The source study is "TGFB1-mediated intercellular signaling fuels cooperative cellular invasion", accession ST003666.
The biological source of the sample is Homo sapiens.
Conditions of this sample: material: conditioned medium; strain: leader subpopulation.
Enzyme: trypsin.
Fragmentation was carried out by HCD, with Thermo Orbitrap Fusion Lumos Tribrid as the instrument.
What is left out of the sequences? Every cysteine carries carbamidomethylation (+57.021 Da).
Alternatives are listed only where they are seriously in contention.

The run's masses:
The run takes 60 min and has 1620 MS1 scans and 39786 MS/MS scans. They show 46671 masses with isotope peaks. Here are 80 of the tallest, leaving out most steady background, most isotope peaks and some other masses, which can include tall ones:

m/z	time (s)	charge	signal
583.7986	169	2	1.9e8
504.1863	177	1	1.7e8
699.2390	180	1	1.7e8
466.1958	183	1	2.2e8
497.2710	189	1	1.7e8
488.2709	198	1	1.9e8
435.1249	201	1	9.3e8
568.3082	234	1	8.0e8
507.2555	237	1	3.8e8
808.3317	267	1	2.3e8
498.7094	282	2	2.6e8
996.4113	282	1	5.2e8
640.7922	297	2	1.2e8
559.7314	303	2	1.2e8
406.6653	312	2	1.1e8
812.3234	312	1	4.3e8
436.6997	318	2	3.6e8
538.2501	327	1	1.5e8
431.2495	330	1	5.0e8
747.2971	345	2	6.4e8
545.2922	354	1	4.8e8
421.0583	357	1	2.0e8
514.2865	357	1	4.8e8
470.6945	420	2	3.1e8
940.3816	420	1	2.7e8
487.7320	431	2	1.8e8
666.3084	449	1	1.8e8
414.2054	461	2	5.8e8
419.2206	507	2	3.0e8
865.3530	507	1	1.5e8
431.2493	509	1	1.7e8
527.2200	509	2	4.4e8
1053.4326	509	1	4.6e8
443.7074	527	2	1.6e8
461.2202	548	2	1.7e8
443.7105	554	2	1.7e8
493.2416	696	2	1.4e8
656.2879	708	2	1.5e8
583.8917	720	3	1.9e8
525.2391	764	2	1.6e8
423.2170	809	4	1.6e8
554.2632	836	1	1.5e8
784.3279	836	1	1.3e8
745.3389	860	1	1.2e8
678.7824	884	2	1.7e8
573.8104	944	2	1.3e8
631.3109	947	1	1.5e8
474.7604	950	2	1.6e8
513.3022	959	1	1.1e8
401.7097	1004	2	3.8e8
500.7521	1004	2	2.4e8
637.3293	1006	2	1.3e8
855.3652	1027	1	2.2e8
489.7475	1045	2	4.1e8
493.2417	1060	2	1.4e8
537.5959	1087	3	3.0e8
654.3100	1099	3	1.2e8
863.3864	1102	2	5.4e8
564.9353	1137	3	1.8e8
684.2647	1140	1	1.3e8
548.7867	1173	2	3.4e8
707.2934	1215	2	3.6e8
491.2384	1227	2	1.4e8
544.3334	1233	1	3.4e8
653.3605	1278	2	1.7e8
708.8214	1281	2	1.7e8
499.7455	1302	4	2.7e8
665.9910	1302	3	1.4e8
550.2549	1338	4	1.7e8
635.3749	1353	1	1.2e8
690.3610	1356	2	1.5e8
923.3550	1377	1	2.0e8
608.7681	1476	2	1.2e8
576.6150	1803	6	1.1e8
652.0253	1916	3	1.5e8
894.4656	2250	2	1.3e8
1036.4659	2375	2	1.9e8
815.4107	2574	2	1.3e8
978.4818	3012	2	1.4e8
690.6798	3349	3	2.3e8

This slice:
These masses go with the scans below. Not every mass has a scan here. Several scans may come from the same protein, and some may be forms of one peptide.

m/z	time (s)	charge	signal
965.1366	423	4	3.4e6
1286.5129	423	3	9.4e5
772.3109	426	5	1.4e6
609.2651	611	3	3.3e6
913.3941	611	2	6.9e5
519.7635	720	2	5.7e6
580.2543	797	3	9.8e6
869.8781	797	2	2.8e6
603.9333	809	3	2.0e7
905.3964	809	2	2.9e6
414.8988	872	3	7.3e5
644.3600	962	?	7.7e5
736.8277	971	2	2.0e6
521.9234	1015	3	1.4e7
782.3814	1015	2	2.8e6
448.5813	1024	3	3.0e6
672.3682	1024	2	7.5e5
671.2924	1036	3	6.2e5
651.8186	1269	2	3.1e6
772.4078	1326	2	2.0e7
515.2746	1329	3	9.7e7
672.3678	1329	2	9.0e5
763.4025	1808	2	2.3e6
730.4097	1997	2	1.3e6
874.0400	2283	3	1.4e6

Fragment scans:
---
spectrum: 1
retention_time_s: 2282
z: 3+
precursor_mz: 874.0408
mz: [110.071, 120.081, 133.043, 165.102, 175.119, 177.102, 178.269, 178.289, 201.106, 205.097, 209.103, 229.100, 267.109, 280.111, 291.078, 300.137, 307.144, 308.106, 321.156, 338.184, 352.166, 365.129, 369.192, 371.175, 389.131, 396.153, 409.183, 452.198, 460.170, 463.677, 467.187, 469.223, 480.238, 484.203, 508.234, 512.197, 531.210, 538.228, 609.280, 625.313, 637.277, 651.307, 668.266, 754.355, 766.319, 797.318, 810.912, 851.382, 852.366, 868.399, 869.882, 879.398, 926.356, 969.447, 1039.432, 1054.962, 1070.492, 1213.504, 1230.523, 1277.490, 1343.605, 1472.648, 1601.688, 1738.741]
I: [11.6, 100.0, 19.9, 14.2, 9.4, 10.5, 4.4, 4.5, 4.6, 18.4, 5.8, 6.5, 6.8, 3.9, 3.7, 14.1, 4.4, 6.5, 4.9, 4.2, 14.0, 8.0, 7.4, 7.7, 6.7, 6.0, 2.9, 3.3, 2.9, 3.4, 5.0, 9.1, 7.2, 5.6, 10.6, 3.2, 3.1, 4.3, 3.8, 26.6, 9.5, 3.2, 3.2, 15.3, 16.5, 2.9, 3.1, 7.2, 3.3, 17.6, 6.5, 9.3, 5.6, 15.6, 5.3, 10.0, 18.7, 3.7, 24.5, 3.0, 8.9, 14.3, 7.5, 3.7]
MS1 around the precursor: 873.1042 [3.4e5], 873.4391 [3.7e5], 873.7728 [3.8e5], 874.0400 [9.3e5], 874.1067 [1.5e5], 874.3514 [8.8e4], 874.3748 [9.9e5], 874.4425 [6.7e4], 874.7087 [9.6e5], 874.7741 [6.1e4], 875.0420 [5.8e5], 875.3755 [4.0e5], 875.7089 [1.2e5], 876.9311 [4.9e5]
Top candidate: FGFCPMAAHEEICTTNEGVMYR, 99%
Identified fragments:
- 110.071: Imm-H
- 120.081: Imm-F
- 133.043: Imm-C(cam)
- 175.119: y1
- 177.102: a2
- 201.106: int PM-CO
- 205.097: b2
- 209.103: int AH
- 229.100: int PM
- 267.109: int HE
- 280.111: int FC-CO
- 300.137: int PMA
- 308.106: int FC
- 321.156: y2-NH3
- 338.184: y2
- 352.166: b3
- 365.129: int GFC
- 371.175: int PMAA
- 389.131: int CPM
- 396.153: int HEE
- 409.183: int AAHE
- 452.198: y3-NH3
- 460.170: int CPMA
- 467.187: int AHEE
- 469.223: y3
- 484.203: a4
- 508.234: int PMAAH
- 512.197: b4
- 625.313: y5
- 637.277: int PMAAHE
- 754.355: y6
- 868.399: y7
- 869.882: y14^2
- 969.447: y8
- 1054.962: y18^2
- 1070.492: y9
- 1213.504: y10-NH3
- 1230.523: y10
- 1343.605: y11
- 1472.648: y12
- 1601.688: y13
- 1738.741: y14

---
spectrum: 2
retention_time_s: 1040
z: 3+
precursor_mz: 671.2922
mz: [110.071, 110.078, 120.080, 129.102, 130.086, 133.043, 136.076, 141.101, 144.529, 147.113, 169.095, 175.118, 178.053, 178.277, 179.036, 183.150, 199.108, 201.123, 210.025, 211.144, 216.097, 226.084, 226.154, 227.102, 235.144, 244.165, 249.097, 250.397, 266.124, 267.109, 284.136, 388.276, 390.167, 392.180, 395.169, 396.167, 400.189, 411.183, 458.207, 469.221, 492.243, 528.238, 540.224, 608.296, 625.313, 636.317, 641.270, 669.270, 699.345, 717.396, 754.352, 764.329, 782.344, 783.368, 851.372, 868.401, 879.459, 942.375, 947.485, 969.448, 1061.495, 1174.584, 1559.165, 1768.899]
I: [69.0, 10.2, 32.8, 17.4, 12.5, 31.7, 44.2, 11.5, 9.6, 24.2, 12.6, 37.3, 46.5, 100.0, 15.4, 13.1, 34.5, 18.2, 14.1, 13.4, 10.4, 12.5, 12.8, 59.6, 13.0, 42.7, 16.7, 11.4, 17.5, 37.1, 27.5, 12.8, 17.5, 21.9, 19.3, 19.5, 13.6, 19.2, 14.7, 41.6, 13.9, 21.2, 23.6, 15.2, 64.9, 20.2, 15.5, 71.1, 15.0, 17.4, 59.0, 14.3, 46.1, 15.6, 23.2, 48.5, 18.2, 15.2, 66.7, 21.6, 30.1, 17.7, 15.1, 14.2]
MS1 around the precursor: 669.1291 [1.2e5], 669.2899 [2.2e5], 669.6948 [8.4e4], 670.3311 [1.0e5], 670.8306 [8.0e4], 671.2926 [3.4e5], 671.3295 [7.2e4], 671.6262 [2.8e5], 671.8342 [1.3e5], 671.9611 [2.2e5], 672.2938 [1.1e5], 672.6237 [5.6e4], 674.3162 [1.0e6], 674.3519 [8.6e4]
Compared with scan 1, the neutral mass is about 608.25 Da lighter. The peaks in common include scan 1's y1, y3, y5, y6, y7 and y8.
Top candidate: MAAHEEICTTNEGVMYR, 99%
Identified fragments:
- 110.071: Imm-H
- 133.043: Imm-C(cam)
- 136.076: Imm-Y
- 175.118: y1
- 411.183: b4
- 469.221: y3
- 540.224: b5
- 608.296: y5-NH3
- 625.313: y5
- 641.270: a6
- 669.270: b6
- 754.352: y6
- 764.329: b7-H2O
- 782.344: b7
- 851.372: y7-NH3
- 868.401: y7
- 942.375: b8
- 969.448: y8

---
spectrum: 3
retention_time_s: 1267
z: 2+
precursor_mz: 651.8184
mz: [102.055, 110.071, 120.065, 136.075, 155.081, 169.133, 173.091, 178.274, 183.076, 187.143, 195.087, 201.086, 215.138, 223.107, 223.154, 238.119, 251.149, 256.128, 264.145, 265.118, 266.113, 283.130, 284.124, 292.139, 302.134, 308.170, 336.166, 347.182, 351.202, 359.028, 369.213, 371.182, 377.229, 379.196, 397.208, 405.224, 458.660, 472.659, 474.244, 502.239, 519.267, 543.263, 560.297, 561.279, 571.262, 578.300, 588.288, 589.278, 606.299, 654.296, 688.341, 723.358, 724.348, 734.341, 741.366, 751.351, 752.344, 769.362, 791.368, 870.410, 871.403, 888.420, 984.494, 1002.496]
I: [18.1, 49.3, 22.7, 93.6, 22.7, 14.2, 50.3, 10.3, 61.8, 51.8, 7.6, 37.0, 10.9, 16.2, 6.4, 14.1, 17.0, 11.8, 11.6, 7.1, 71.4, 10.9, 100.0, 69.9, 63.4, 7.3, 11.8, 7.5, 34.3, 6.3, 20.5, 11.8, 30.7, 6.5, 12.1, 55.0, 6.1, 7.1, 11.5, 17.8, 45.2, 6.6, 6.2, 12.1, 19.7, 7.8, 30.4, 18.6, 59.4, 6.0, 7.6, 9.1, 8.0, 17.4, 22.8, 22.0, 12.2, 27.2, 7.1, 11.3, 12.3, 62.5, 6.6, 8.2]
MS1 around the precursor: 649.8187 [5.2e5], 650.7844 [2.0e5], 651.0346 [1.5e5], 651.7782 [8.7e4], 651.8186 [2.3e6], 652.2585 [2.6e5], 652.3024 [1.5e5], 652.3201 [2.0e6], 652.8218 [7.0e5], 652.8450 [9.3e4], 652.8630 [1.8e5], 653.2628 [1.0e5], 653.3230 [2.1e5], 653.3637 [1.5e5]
Top candidate: EATIPGHLNSYT, 99%
Identified fragments:
- 102.055: a1
- 110.071: Imm-H
- 120.065: y1
- 136.075: Imm-Y
- 155.081: int PG
- 173.091: a2
- 183.076: b2-H2O
- 187.143: int TI-CO
- 195.087: int GH
- 201.086: b2
- 215.138: int TI
- 223.154: int HL-CO
- 251.149: int HL
- 265.118: y2-H2O
- 283.130: y2
- 284.124: b3-H2O
- 292.139: int PGH
- 302.134: b3
- 308.170: int GHL
- 369.213: int TIPG
- 397.208: b4-H2O
- 405.224: int IPGH
- 502.239: b10-NH3^2
- 519.267: int PGHLN
- 543.263: y10-NH3^2
- 578.300: y11-H2O^2
- 606.299: int PGHLNS
- 688.341: b7-H2O
- 734.341: y6
- 791.368: y7
- 870.410: y8-H2O
- 871.403: y8-NH3
- 888.420: y8
- 1002.496: b10-H2O

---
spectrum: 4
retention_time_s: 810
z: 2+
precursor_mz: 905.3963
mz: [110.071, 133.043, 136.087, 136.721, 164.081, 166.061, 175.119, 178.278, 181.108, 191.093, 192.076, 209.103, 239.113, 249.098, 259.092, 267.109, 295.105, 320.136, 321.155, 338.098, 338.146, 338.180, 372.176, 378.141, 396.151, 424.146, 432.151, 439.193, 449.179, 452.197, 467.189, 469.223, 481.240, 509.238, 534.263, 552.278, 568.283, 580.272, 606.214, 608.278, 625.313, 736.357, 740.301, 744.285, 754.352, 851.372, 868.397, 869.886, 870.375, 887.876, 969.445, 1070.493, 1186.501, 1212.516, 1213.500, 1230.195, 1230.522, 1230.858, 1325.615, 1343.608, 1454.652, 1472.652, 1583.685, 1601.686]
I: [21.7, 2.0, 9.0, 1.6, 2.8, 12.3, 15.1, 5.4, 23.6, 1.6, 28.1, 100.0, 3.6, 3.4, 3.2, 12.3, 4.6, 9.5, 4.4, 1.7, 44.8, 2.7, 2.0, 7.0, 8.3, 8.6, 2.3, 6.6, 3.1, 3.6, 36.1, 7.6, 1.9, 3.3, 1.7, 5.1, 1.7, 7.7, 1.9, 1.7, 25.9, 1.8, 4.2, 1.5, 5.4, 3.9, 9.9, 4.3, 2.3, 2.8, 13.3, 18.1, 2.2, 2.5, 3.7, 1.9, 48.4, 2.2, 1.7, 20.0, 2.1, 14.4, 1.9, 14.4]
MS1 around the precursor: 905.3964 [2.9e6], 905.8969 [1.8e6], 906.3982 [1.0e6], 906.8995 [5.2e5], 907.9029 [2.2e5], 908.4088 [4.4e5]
Against scan 2, the neutral mass is about 202.08 Da lighter. The peaks in common include scan 2's y1, y3, y5, y6, y7 and y8. Shifted by that mass: scan 2's b4 to 209.103 (b2 here), b5 to 338.146 (b3 here), b6 to 467.189 (b4 here), b7 to 580.272 (b5 here), b8 to 740.301 (b6 here).
Top candidate: AHEEICTTNEGVMYR, 99%
Identified fragments:
- 110.071: Imm-H
- 133.043: Imm-C(cam)
- 175.119: y1
- 181.108: a2
- 191.093: b2-H2O
- 209.103: b2
- 239.113: int HE-CO
- 249.098: int HE-H2O
- 259.092: int EE
- 267.109: int HE
- 320.136: b3-H2O
- 321.155: y2-NH3
- 338.146: b3
- 338.180: y2
- 372.176: int EEI
- 378.141: int HEE-H2O
- 396.151: int HEE
- 439.193: a4
- 449.179: b4-H2O
- 452.197: y3-NH3
- 467.189: b4
- 469.223: y3
- 509.238: int HEEI
- 552.278: a5
- 580.272: b5
- 625.313: y5
- 740.301: b6
- 754.352: y6
- 851.372: y7-NH3
- 868.397: y7
- 869.886: y14^2
- 969.445: y8
- 1070.493: y9
- 1212.516: y10-H2O
- 1213.500: y10-NH3
- 1230.522: y10
- 1343.608: y11
- 1454.652: y12-H2O
- 1472.652: y12
- 1583.685: y13-H2O
- 1601.686: y13

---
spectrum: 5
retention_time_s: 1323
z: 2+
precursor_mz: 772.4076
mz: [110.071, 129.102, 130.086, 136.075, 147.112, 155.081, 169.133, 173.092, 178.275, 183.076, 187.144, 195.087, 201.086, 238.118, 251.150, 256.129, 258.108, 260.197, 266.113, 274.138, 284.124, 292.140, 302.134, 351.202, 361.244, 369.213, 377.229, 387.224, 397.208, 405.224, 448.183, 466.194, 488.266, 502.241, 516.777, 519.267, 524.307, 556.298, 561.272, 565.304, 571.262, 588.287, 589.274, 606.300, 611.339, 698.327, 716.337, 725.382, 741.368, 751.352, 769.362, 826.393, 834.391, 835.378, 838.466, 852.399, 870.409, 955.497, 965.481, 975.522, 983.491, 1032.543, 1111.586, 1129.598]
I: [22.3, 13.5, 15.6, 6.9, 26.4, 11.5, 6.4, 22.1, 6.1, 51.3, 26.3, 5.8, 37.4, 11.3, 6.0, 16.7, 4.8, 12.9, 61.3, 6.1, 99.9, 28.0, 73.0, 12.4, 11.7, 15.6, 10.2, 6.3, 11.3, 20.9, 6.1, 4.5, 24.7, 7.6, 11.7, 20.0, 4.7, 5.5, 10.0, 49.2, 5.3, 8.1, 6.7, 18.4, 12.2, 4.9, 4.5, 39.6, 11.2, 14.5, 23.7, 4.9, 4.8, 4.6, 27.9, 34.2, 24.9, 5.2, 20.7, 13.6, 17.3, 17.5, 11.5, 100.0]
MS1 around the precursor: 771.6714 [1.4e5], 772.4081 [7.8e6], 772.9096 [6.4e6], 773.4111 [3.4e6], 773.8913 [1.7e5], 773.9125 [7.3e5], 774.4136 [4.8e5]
Against scan 3, this peptide measures about 241.18 Da heavier. The peaks in common include that scan's b2 and b3. Moved by the same mass: scan 3's y1 to 361.244 (y3 here), y2 to 524.307 (y4 here), y6 to 975.522 (y8 here), y7 to 1032.543 (y9 here), y8 to 1129.598 (y10 here).
Top candidate: EATIPGHLNSYTIK, 99%
Identified fragments:
- 110.071: Imm-H
- 129.102: y1-H2O
- 130.086: y1-NH3
- 136.075: Imm-Y
- 147.112: y1
- 155.081: int PG
- 173.092: a2
- 183.076: b2-H2O
- 195.087: int GH
- 201.086: b2
- 251.150: int HL
- 260.197: y2
- 274.138: a3
- 284.124: b3-H2O
- 292.140: int PGH
- 302.134: b3
- 361.244: y3
- 369.213: int TIPG
- 397.208: b4-H2O
- 405.224: int IPGH
- 466.194: int NSYT
- 488.266: y8^2
- 502.241: b10-NH3^2
- 516.777: y9^2
- 519.267: int PGHLN
- 524.307: y4
- 556.298: y10-H2O^2
- 565.304: y10^2
- 606.300: int PGHLNS
- 611.339: y5
- 725.382: y6
- 838.466: y7
- 975.522: y8
- 1032.543: y9
- 1111.586: y10-H2O
- 1129.598: y10

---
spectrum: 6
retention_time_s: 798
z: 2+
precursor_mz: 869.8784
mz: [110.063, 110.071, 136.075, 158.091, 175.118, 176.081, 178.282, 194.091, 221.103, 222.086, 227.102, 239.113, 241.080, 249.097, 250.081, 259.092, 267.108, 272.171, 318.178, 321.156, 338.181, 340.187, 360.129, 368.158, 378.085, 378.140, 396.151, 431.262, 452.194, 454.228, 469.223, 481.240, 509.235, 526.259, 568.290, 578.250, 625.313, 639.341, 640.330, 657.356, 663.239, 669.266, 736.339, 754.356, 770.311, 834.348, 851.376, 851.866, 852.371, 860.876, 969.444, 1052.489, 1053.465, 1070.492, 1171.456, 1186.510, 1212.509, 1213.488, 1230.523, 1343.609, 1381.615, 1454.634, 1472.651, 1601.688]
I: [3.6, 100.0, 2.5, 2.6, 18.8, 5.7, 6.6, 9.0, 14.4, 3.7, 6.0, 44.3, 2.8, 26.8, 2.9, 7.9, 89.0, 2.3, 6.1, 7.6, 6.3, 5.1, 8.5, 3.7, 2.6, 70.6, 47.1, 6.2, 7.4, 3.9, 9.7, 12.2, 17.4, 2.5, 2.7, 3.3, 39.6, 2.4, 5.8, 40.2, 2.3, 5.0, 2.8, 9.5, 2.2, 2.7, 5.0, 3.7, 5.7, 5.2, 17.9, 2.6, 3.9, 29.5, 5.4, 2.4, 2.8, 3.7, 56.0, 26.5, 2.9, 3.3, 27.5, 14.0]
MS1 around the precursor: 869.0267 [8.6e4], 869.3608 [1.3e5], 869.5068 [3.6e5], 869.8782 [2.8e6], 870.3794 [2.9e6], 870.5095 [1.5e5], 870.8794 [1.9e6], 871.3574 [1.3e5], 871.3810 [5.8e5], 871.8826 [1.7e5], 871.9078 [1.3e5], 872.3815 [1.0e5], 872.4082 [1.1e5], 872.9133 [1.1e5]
Compared with scan 4, this peptide measures about 71.04 Da lighter. The peaks in common include that scan's y5, y6, y8, y9, y10, y11, y12 and y13. Shifted by that mass: that scan's b3 to 267.108 (b2 here), b4 to 396.151 (b3 here), b5 to 509.235 (b4 here), b6 to 669.266 (b5 here).
Top candidate: HEEICTTNEGVMYR, 99%
Identified fragments:
- 110.071: Imm-H
- 136.075: Imm-Y
- 158.091: y1-NH3
- 175.118: y1
- 239.113: a2
- 241.080: int EE-H2O
- 249.097: b2-H2O
- 259.092: int EE
- 267.108: b2
- 321.156: y2-NH3
- 338.181: y2
- 368.158: a3
- 378.140: b3-H2O
- 396.151: b3
- 452.194: y3-NH3
- 469.223: y3
- 481.240: a4
- 509.235: b4
- 568.290: y4
- 625.313: y5
- 669.266: b5
- 736.339: y6-H2O
- 754.356: y6
- 770.311: b6
- 851.376: y7-NH3
- 860.876: prec-H2O^2
- 969.444: y8
- 1052.489: y9-H2O
- 1053.465: y9-NH3
- 1070.492: y9
- 1171.456: b10
- 1212.509: y10-H2O
- 1213.488: y10-NH3
- 1230.523: y10
- 1343.609: y11
- 1454.634: y12-H2O
- 1472.651: y12
- 1601.688: y13

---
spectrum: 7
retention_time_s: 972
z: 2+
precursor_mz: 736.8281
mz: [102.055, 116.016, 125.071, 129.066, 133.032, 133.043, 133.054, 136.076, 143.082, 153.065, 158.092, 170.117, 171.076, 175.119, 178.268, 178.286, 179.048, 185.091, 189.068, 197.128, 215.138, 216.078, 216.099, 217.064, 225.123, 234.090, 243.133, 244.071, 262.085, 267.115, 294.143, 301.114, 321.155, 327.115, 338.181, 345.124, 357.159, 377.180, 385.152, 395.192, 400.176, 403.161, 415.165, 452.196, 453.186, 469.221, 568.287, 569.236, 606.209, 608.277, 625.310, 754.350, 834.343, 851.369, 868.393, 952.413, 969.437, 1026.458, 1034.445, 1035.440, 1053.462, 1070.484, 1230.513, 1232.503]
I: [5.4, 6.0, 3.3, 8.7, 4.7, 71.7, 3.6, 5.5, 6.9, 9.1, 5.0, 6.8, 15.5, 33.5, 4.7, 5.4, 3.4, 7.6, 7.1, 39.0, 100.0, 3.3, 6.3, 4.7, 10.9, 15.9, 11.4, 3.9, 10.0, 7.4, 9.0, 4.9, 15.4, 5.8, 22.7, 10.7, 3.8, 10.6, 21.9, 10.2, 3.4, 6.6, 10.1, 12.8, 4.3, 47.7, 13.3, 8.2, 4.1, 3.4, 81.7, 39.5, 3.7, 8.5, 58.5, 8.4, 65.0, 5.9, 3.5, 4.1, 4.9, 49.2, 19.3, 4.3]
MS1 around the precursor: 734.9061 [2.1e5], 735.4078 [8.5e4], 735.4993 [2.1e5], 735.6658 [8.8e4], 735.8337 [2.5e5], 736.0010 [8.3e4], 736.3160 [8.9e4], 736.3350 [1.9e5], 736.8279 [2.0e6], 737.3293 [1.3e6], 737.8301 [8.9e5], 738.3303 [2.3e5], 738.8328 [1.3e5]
Against scan 6, this peptide measures about 266.10 Da lighter. The peaks in common include scan 6's y2, y3, y4, y5, y6, y8, y9 and y10. Moved by the same mass: scan 6's b4 to 243.133 (b2 here), b5 to 403.161 (b3 here).
Top candidate: EICTTNEGVMYR, 99%
Identified fragments:
- 102.055: a1
- 133.043: Imm-C(cam)
- 136.076: Imm-Y
- 158.092: y1-NH3
- 175.119: y1
- 215.138: a2
- 225.123: b2-H2O
- 234.090: int CT-CO
- 243.133: b2
- 244.071: int CT-H2O
- 262.085: int CT
- 301.114: int NEG
- 321.155: y2-NH3
- 338.181: y2
- 385.152: b3-H2O
- 403.161: b3
- 452.196: y3-NH3
- 469.221: y3
- 568.287: y4
- 608.277: y5-NH3
- 625.310: y5
- 754.350: y6
- 851.369: y7-NH3
- 868.393: y7
- 952.413: y8-NH3
- 969.437: y8
- 1053.462: y9-NH3
- 1070.484: y9
- 1230.513: y10

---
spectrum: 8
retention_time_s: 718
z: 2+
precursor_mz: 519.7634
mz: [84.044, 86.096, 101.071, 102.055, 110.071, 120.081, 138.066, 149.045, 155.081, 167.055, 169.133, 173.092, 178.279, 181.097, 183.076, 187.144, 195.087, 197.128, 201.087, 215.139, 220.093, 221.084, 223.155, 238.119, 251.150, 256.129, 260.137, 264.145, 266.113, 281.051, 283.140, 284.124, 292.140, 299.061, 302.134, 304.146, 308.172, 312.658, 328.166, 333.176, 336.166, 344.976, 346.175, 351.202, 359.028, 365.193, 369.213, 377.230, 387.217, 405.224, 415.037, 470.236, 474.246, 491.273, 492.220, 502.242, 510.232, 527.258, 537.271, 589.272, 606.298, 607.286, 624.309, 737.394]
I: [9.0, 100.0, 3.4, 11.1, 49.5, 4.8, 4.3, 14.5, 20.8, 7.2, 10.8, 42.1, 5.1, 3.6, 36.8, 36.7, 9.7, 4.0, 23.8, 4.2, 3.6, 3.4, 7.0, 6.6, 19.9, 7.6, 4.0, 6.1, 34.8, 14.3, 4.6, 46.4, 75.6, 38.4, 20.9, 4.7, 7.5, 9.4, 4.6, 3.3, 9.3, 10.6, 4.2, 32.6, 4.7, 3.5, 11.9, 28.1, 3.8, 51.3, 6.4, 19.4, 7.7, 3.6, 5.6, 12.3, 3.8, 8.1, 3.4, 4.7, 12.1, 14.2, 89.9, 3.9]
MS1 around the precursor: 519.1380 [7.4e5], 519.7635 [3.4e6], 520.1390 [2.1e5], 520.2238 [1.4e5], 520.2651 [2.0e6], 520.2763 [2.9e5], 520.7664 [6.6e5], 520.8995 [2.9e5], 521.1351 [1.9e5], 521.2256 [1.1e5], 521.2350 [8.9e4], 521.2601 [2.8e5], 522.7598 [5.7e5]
Relative to scan 3, this peptide measures about 264.11 Da lighter. The peaks in common include that scan's b2 and b3. Moved by the same mass: scan 3's y6 to 470.236 (y4 here), y7 to 527.258 (y5 here), y8 to 624.309 (y6 here).
Top candidate: EATIPGHLNS, 99%
Identified fragments:
- 84.044: Imm-E-H2O
- 86.096: Imm-L/I
- 102.055: a1
- 110.071: Imm-H
- 155.081: int PG
- 173.092: a2
- 183.076: b2-H2O
- 187.144: int TI-CO
- 195.087: int GH
- 197.128: int TI-H2O
- 201.087: b2
- 215.139: int TI
- 220.093: y2
- 223.155: int HL-CO
- 251.150: int HL
- 284.124: b3-H2O
- 292.140: int PGH
- 302.134: b3
- 304.146: y6-NH3^2
- 308.172: int GHL
- 312.658: y6^2
- 333.176: y3
- 365.193: int HLN
- 369.213: int TIPG
- 405.224: int IPGH
- 470.236: y4
- 510.232: y5-NH3
- 527.258: y5
- 606.298: y6-H2O
- 607.286: y6-NH3
- 624.309: y6
- 737.394: y7

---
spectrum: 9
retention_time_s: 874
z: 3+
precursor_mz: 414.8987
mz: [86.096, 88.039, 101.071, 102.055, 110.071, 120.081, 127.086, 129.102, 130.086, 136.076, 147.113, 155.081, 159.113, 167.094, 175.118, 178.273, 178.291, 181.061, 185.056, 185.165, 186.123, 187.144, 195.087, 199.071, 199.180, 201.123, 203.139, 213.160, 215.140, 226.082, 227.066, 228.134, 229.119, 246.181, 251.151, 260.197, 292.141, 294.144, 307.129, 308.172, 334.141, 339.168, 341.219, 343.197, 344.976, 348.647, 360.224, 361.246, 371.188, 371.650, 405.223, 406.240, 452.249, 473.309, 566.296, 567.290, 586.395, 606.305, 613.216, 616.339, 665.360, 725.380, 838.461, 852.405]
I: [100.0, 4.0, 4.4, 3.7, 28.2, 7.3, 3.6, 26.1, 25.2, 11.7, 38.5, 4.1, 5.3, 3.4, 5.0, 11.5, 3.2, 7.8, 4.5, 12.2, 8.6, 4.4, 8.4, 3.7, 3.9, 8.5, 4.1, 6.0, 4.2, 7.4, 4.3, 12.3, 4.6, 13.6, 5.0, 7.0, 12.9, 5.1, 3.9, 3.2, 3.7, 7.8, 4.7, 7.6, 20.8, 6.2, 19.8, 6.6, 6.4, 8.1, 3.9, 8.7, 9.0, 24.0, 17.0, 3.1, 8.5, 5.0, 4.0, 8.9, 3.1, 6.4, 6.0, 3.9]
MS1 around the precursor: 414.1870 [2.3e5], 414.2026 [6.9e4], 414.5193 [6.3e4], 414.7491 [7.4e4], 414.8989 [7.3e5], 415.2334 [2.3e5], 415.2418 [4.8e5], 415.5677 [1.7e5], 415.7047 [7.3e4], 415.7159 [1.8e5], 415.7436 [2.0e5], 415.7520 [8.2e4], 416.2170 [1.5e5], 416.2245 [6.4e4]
Against scan 5, this peptide measures about 301.13 Da lighter. Recurring here: that scan's y1, y2, y3, y6 and y7.
Top candidate: IPGHLNSYTIK, 99%
Identified fragments:
- 86.096: Imm-L/I
- 110.071: Imm-H
- 129.102: y1-H2O
- 130.086: y1-NH3
- 136.076: Imm-Y
- 147.113: y1
- 260.197: y2
- 292.141: int PGH
- 308.172: b6-NH3^2
- 361.246: y3
- 405.223: b4
- 725.380: y6
- 838.461: y7

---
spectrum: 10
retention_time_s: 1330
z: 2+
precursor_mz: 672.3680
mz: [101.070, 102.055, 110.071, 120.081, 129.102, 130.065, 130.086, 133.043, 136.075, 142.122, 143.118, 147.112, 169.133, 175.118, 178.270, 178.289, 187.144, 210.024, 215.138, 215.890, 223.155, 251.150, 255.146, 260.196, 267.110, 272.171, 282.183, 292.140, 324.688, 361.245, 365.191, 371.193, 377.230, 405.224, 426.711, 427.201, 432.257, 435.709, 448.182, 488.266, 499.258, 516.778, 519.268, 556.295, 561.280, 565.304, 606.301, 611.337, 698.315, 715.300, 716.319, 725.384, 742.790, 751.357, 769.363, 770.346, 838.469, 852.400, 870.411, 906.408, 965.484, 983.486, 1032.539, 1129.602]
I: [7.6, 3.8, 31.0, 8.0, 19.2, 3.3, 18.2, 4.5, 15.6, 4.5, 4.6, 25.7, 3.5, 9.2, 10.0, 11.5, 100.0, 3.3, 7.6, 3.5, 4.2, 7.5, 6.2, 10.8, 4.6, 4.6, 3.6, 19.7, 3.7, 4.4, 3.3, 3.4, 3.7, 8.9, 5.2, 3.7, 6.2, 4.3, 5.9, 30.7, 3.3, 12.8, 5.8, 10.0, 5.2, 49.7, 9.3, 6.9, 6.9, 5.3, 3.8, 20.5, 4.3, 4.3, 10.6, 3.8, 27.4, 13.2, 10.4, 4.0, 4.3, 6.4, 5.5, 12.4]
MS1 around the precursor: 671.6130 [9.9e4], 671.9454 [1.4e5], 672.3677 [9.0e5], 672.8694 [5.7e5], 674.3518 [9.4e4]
Relative to scan 9, the neutral mass is about 101.05 Da heavier. Recurring here: scan 9's y1, y2, y3, y6 and y7.
Top candidate: TIPGHLNSYTIK, 99%
Identified fragments:
- 110.071: Imm-H
- 129.102: y1-H2O
- 130.086: y1-NH3
- 136.075: Imm-Y
- 147.112: y1
- 187.144: a2
- 215.138: b2
- 223.155: int HL-CO
- 251.150: int HL
- 260.196: y2
- 292.140: int PGH
- 361.245: y3
- 365.191: int HLN
- 405.224: int IPGH
- 488.266: y8^2
- 516.778: y9^2
- 519.268: int PGHLN
- 556.295: y10-H2O^2
- 565.304: y10^2
- 606.301: int PGHLNS
- 611.337: y5
- 725.384: y6
- 838.469: y7
- 965.484: b9-H2O
- 983.486: b9
- 1032.539: y9
- 1129.602: y10

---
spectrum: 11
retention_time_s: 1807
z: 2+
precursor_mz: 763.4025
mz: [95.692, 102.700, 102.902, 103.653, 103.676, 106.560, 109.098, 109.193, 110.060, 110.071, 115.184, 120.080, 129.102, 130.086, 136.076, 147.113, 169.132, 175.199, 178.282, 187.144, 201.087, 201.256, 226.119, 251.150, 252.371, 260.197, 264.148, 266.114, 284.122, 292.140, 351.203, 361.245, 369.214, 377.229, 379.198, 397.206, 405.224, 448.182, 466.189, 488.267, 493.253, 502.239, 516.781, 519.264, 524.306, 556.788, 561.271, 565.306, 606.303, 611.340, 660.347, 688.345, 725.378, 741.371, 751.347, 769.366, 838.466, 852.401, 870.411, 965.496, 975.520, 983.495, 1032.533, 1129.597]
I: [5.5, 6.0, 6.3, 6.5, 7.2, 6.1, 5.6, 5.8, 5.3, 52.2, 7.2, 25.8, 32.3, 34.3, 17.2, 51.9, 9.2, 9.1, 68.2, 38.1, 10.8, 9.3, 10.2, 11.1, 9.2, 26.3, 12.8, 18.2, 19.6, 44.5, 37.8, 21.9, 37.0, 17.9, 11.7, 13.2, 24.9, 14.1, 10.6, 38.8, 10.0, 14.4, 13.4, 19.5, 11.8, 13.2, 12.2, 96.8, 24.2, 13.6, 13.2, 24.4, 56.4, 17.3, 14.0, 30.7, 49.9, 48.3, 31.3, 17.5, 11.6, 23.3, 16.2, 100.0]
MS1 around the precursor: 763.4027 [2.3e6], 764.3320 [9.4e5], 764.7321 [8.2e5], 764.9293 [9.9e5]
Against scan 5, this peptide measures about 18.01 Da lighter. Shared peaks include scan 5's y6, y7, y8, y8^2, y9, y9^2, y10 and y10^2. Shifted by that mass: that scan's b3 to 284.122.
Top candidate: EAT[Dehydrated]IPGHLNSYTIK, 85%; alternatively other, 15%
Identified fragments:
- 110.071: Imm-H
- 129.102: y1-H2O
- 130.086: y1-NH3
- 136.076: Imm-Y
- 147.113: y1
- 201.087: b2
- 251.150: int HL
- 260.197: y2
- 266.114: b3-H2O
- 284.122: b3
- 292.140: int PGH
- 351.203: int T[Dehydrated]IPG
- 361.245: y3
- 369.214: a4
- 379.198: b4-H2O
- 397.206: b4
- 405.224: int IPGH
- 466.189: int NSYT
- 488.267: y8^2
- 516.781: y9^2
- 519.264: int PGHLN
- 524.306: y4
- 556.788: y10-NH3^2
- 565.306: y10^2
- 606.303: int PGHLNS
- 611.340: y5
- 660.347: a7
- 688.345: b7
- 725.378: y6
- 838.466: y7
- 975.520: y8
- 1032.533: y9
- 1129.597: y10

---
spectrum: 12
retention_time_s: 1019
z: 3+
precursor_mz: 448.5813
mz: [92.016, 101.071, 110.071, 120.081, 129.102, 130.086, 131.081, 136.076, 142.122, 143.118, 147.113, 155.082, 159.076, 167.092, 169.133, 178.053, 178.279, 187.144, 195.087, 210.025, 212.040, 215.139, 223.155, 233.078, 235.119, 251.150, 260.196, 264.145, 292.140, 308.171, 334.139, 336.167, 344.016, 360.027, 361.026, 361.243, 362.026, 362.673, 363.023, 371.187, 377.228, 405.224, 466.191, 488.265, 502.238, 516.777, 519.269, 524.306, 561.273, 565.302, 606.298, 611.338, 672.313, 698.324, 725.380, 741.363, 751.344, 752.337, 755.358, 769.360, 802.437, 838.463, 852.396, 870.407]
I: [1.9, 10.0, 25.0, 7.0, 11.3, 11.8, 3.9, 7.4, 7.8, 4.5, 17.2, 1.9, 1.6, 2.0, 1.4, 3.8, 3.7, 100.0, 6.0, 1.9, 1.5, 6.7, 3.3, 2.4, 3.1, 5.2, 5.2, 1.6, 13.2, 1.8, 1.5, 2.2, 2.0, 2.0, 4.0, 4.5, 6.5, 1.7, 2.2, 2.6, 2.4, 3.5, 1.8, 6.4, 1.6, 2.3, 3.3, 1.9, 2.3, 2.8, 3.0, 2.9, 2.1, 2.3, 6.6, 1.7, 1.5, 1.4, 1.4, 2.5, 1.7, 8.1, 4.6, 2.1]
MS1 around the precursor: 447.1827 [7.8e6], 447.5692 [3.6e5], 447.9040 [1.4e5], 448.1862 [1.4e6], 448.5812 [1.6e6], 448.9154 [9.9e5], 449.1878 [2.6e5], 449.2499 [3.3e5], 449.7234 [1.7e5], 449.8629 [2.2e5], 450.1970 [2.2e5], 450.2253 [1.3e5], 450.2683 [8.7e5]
Same neutral mass as scan 10, in a different charge state, but 5 min earlier. The peaks in common include scan 10's y2, y3, y5, y6, y7, y8^2, y9^2 and y10^2.
Top candidate: TIPGHLNSYTIK, 99%
Identified fragments:
- 110.071: Imm-H
- 129.102: y1-H2O
- 130.086: y1-NH3
- 136.076: Imm-Y
- 147.113: y1
- 155.082: int PG
- 167.092: int GH-CO
- 187.144: a2
- 195.087: int GH
- 215.139: b2
- 223.155: int HL-CO
- 251.150: int HL
- 260.196: y2
- 292.140: int PGH
- 308.171: int GHL
- 361.243: y3
- 405.224: int IPGH
- 466.191: int NSYT
- 488.265: y8^2
- 516.777: y9^2
- 519.269: int PGHLN
- 524.306: y4
- 565.302: y10^2
- 606.298: int PGHLNS
- 611.338: y5
- 725.380: y6
- 838.463: y7

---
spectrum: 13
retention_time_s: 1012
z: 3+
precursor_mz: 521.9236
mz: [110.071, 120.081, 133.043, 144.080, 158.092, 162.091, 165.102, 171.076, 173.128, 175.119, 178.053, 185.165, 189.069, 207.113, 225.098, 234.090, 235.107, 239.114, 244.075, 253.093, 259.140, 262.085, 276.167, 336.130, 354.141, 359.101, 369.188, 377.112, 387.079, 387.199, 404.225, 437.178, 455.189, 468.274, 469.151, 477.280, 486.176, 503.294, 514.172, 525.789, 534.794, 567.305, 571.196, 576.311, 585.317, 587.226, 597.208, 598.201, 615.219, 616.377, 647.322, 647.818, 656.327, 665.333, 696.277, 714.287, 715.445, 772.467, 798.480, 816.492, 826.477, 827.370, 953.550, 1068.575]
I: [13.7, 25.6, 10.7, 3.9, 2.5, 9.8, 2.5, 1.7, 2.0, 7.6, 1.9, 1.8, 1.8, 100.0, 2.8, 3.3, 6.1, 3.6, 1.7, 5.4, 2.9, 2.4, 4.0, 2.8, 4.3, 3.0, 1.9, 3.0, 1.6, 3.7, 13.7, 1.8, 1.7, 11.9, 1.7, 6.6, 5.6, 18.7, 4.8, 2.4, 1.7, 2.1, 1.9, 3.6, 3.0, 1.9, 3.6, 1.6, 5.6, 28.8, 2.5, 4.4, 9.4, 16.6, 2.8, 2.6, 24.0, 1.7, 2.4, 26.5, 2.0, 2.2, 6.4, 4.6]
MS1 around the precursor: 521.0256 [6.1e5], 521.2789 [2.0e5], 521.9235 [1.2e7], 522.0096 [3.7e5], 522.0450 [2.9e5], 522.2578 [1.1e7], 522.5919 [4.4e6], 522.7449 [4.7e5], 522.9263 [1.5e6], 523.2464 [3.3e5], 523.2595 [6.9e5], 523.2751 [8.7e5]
Top candidate: SFCTDHTVLVQTR, 99%
Identified fragments:
- 110.071: Imm-H
- 120.081: Imm-F
- 133.043: Imm-C(cam)
- 158.092: y1-NH3
- 175.119: y1
- 207.113: a2
- 225.098: int DH-CO
- 234.090: int CT-CO
- 235.107: b2
- 239.114: int HT
- 244.075: int CT-H2O
- 253.093: int DH
- 259.140: y2-NH3
- 262.085: int CT
- 276.167: y2
- 336.130: int TDH-H2O
- 354.141: int TDH
- 359.101: int CTD-H2O
- 377.112: int CTD
- 387.199: y3-NH3
- 404.225: y3
- 455.189: int TDHT
- 468.274: y8-H2O^2
- 477.280: y8^2
- 503.294: y4
- 514.172: int CTDH
- 525.789: y9-H2O^2
- 534.794: y9^2
- 576.311: y10-H2O^2
- 585.317: y10^2
- 616.377: y5
- 656.327: y11-H2O^2
- 665.333: y11^2
- 715.445: y6
- 798.480: y7-H2O
- 816.492: y7
- 953.550: y8
- 1068.575: y9

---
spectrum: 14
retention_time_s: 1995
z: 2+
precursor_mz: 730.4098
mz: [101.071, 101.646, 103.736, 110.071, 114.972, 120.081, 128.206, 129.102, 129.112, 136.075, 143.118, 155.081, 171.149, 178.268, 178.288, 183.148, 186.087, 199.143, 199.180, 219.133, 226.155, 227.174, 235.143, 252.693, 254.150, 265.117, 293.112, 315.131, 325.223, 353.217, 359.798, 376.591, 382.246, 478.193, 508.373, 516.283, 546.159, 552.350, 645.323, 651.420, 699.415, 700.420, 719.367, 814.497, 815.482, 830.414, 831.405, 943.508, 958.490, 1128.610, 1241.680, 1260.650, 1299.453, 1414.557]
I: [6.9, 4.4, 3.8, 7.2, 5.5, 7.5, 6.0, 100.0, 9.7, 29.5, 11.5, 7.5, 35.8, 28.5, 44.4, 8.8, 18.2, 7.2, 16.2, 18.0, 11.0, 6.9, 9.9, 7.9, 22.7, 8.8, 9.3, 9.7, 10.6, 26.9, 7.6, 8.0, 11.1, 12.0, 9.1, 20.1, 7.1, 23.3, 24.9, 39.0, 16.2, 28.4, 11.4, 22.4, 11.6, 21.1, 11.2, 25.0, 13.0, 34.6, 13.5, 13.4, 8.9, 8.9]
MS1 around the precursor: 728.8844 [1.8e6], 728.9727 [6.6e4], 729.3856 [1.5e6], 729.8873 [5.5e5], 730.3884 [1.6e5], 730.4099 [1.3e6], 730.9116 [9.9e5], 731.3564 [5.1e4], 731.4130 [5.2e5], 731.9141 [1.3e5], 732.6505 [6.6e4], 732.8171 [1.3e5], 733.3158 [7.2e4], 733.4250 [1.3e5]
Top candidate: GLKPGVVYEGQLIS, 80%; alternatively other, 20%
Identified fragments:
- 101.071: Imm-Q
- 136.075: Imm-Y
- 143.118: a2
- 219.133: y2
- 254.150: int PGV
- 315.131: int EGQ
- 353.217: int PGVV
- 382.246: int KPGV
- 478.193: int YEGQ
- 516.283: int PGVVY
- 552.350: b6
- 645.323: int PGVVYE
- 651.420: b7
- 814.497: b8
- 943.508: b9
- 1128.610: b11
- 1241.680: b12

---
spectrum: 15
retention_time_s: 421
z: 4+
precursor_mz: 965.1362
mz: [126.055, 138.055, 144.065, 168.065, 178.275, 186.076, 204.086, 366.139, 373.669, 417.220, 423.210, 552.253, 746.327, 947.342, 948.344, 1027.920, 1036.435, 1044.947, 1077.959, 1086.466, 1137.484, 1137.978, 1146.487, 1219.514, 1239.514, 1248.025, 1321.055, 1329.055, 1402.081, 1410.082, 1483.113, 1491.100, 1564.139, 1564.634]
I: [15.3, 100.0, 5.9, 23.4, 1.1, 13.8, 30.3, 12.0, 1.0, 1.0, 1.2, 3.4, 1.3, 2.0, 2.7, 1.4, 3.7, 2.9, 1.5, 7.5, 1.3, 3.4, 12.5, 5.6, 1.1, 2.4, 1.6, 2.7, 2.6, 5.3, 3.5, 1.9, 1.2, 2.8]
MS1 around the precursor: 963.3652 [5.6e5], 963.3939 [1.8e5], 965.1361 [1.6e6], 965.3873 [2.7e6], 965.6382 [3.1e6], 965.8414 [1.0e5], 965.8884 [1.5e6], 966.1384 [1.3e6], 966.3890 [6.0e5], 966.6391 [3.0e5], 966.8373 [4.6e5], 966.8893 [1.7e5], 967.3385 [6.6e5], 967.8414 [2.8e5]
Top candidate: RHEEGHMLN[Glycan:HexNAc4Hex5Fuc1]CTCFGQGR, 90%
Identified fragments:
- 138.055: HexNAc fragment
- 144.065: HexNAc fragment
- 168.065: HexNAc-2H2O
- 186.076: HexNAc-H2O
- 204.086: HexNAc
- 366.139: HexHexNAc
- 373.669: b6^2
- 417.220: y4
- 423.210: b3
- 552.253: b4
- 746.327: b6
- 1044.947: Y0^2
- 1146.487: Y1^2
- 1219.514: Y1+Fuc^2
- 1248.025: Y2^2
- 1321.055: Y2+Fuc^2
- 1329.055: Y3^2
- 1410.082: Y4^2
- 1491.100: Y5^2

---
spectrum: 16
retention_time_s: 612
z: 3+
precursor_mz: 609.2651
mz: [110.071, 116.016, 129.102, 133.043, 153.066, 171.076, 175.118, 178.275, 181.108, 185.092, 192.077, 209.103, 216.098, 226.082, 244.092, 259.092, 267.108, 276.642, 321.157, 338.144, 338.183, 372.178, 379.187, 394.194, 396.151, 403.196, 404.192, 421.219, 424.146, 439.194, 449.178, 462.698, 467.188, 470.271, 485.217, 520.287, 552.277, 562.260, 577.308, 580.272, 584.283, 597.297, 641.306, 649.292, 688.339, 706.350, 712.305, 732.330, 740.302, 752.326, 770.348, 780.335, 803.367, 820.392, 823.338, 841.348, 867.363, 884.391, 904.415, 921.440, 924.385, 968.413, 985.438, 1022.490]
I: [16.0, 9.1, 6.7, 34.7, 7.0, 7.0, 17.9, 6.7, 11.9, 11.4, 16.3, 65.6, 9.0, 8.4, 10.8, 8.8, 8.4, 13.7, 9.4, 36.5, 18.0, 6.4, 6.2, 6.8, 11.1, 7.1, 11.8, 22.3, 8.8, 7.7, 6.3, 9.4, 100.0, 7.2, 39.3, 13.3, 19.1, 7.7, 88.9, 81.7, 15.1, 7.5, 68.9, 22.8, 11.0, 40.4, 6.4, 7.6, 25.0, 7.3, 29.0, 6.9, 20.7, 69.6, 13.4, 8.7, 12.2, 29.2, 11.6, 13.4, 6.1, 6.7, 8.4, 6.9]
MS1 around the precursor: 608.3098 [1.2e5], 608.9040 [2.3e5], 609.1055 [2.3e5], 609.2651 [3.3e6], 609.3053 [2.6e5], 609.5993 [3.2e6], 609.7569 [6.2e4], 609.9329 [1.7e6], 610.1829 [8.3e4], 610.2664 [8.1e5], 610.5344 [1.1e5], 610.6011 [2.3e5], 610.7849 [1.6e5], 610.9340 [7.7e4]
Compared with scan 4, the neutral mass is about 16.00 Da heavier. The peaks in common include that scan's b2, b3, b4, b5, b6, y1 and y2. Shifted by that mass: that scan's y3 to 485.217, y5 to 641.306, y6 to 770.348, y7 to 884.391, y8 to 985.438.
Top candidate: AHEEICTTNEGVM[Oxidation]YR, 99%
Identified fragments:
- 110.071: Imm-H
- 133.043: Imm-C(cam)
- 175.118: y1
- 181.108: a2
- 209.103: b2
- 216.098: int TN
- 226.082: int NE-H2O
- 244.092: int NE
- 259.092: int EE
- 267.108: int HE
- 321.157: y5^2
- 338.144: b3
- 338.183: y2
- 372.178: int EEI
- 396.151: int HEE
- 421.219: y3-CH4SO
- 439.194: a4
- 449.178: b4-H2O
- 462.698: b8-H2O^2
- 467.188: b4
- 485.217: y3
- 520.287: y4-CH4SO
- 552.277: a5
- 562.260: b5-H2O
- 577.308: y5-CH4SO
- 580.272: b5
- 584.283: y4
- 641.306: y5
- 706.350: y6-CH4SO
- 712.305: a6
- 740.302: b6
- 770.348: y6
- 820.392: y7-CH4SO
- 823.338: b7-H2O
- 841.348: b7
- 867.363: y7-NH3
- 884.391: y7
- 921.440: y8-CH4SO
- 924.385: b8-H2O
- 968.413: y8-NH3
- 985.438: y8
- 1022.490: y9-CH4SO

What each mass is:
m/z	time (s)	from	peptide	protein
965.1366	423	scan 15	RHEEGHMLN[Glycan:HexNAc4Hex5Fuc1]CTCFGQGR	FN1
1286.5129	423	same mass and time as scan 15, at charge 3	RHEEGHMLN[Glycan:HexNAc4Hex5Fuc1]CTCFGQGR	FN1
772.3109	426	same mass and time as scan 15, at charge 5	RHEEGHMLN[Glycan:HexNAc4Hex5Fuc1]CTCFGQGR	FN1
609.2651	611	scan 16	AHEEICTTNEGVM[Oxidation]YR	FN1
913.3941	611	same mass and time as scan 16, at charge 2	AHEEICTTNEGVM[Oxidation]YR	FN1
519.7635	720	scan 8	EATIPGHLNS	FN1
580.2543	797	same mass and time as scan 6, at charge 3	HEEICTTNEGVMYR	FN1
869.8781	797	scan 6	HEEICTTNEGVMYR	FN1
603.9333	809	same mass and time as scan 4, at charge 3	AHEEICTTNEGVMYR	FN1
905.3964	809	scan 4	AHEEICTTNEGVMYR	FN1
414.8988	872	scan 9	IPGHLNSYTIK	FN1
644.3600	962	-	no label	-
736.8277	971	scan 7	EICTTNEGVMYR	FN1
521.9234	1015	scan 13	SFCTDHTVLVQTR	FN1
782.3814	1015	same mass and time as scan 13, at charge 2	SFCTDHTVLVQTR	FN1
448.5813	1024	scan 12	TIPGHLNSYTIK	FN1
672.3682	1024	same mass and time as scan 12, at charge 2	TIPGHLNSYTIK	FN1
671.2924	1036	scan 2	MAAHEEICTTNEGVMYR	FN1
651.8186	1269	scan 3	EATIPGHLNSYT	FN1
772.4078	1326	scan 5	EATIPGHLNSYTIK	FN1
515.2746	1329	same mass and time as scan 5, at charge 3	EATIPGHLNSYTIK	FN1
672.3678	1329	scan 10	TIPGHLNSYTIK	FN1
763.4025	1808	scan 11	EAT[Dehydrated]IPGHLNSYTIK	FN1
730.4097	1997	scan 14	GLKPGVVYEGQLIS (uncertain)	FN1, if the peptide is right
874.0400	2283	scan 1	FGFCPMAAHEEICTTNEGVMYR	FN1

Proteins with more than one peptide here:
- Scans 1, 2, 3, 4, 5, 6, 7, 8, 9, 10, 11, 12, 13, 15 and 16: 12 peptides of Fibronectin (FN1, P02751). These scans cover residues 399-411, 458-479, 534-550 and 656-669 of its 2477 residues. Scan 14 may belong here too.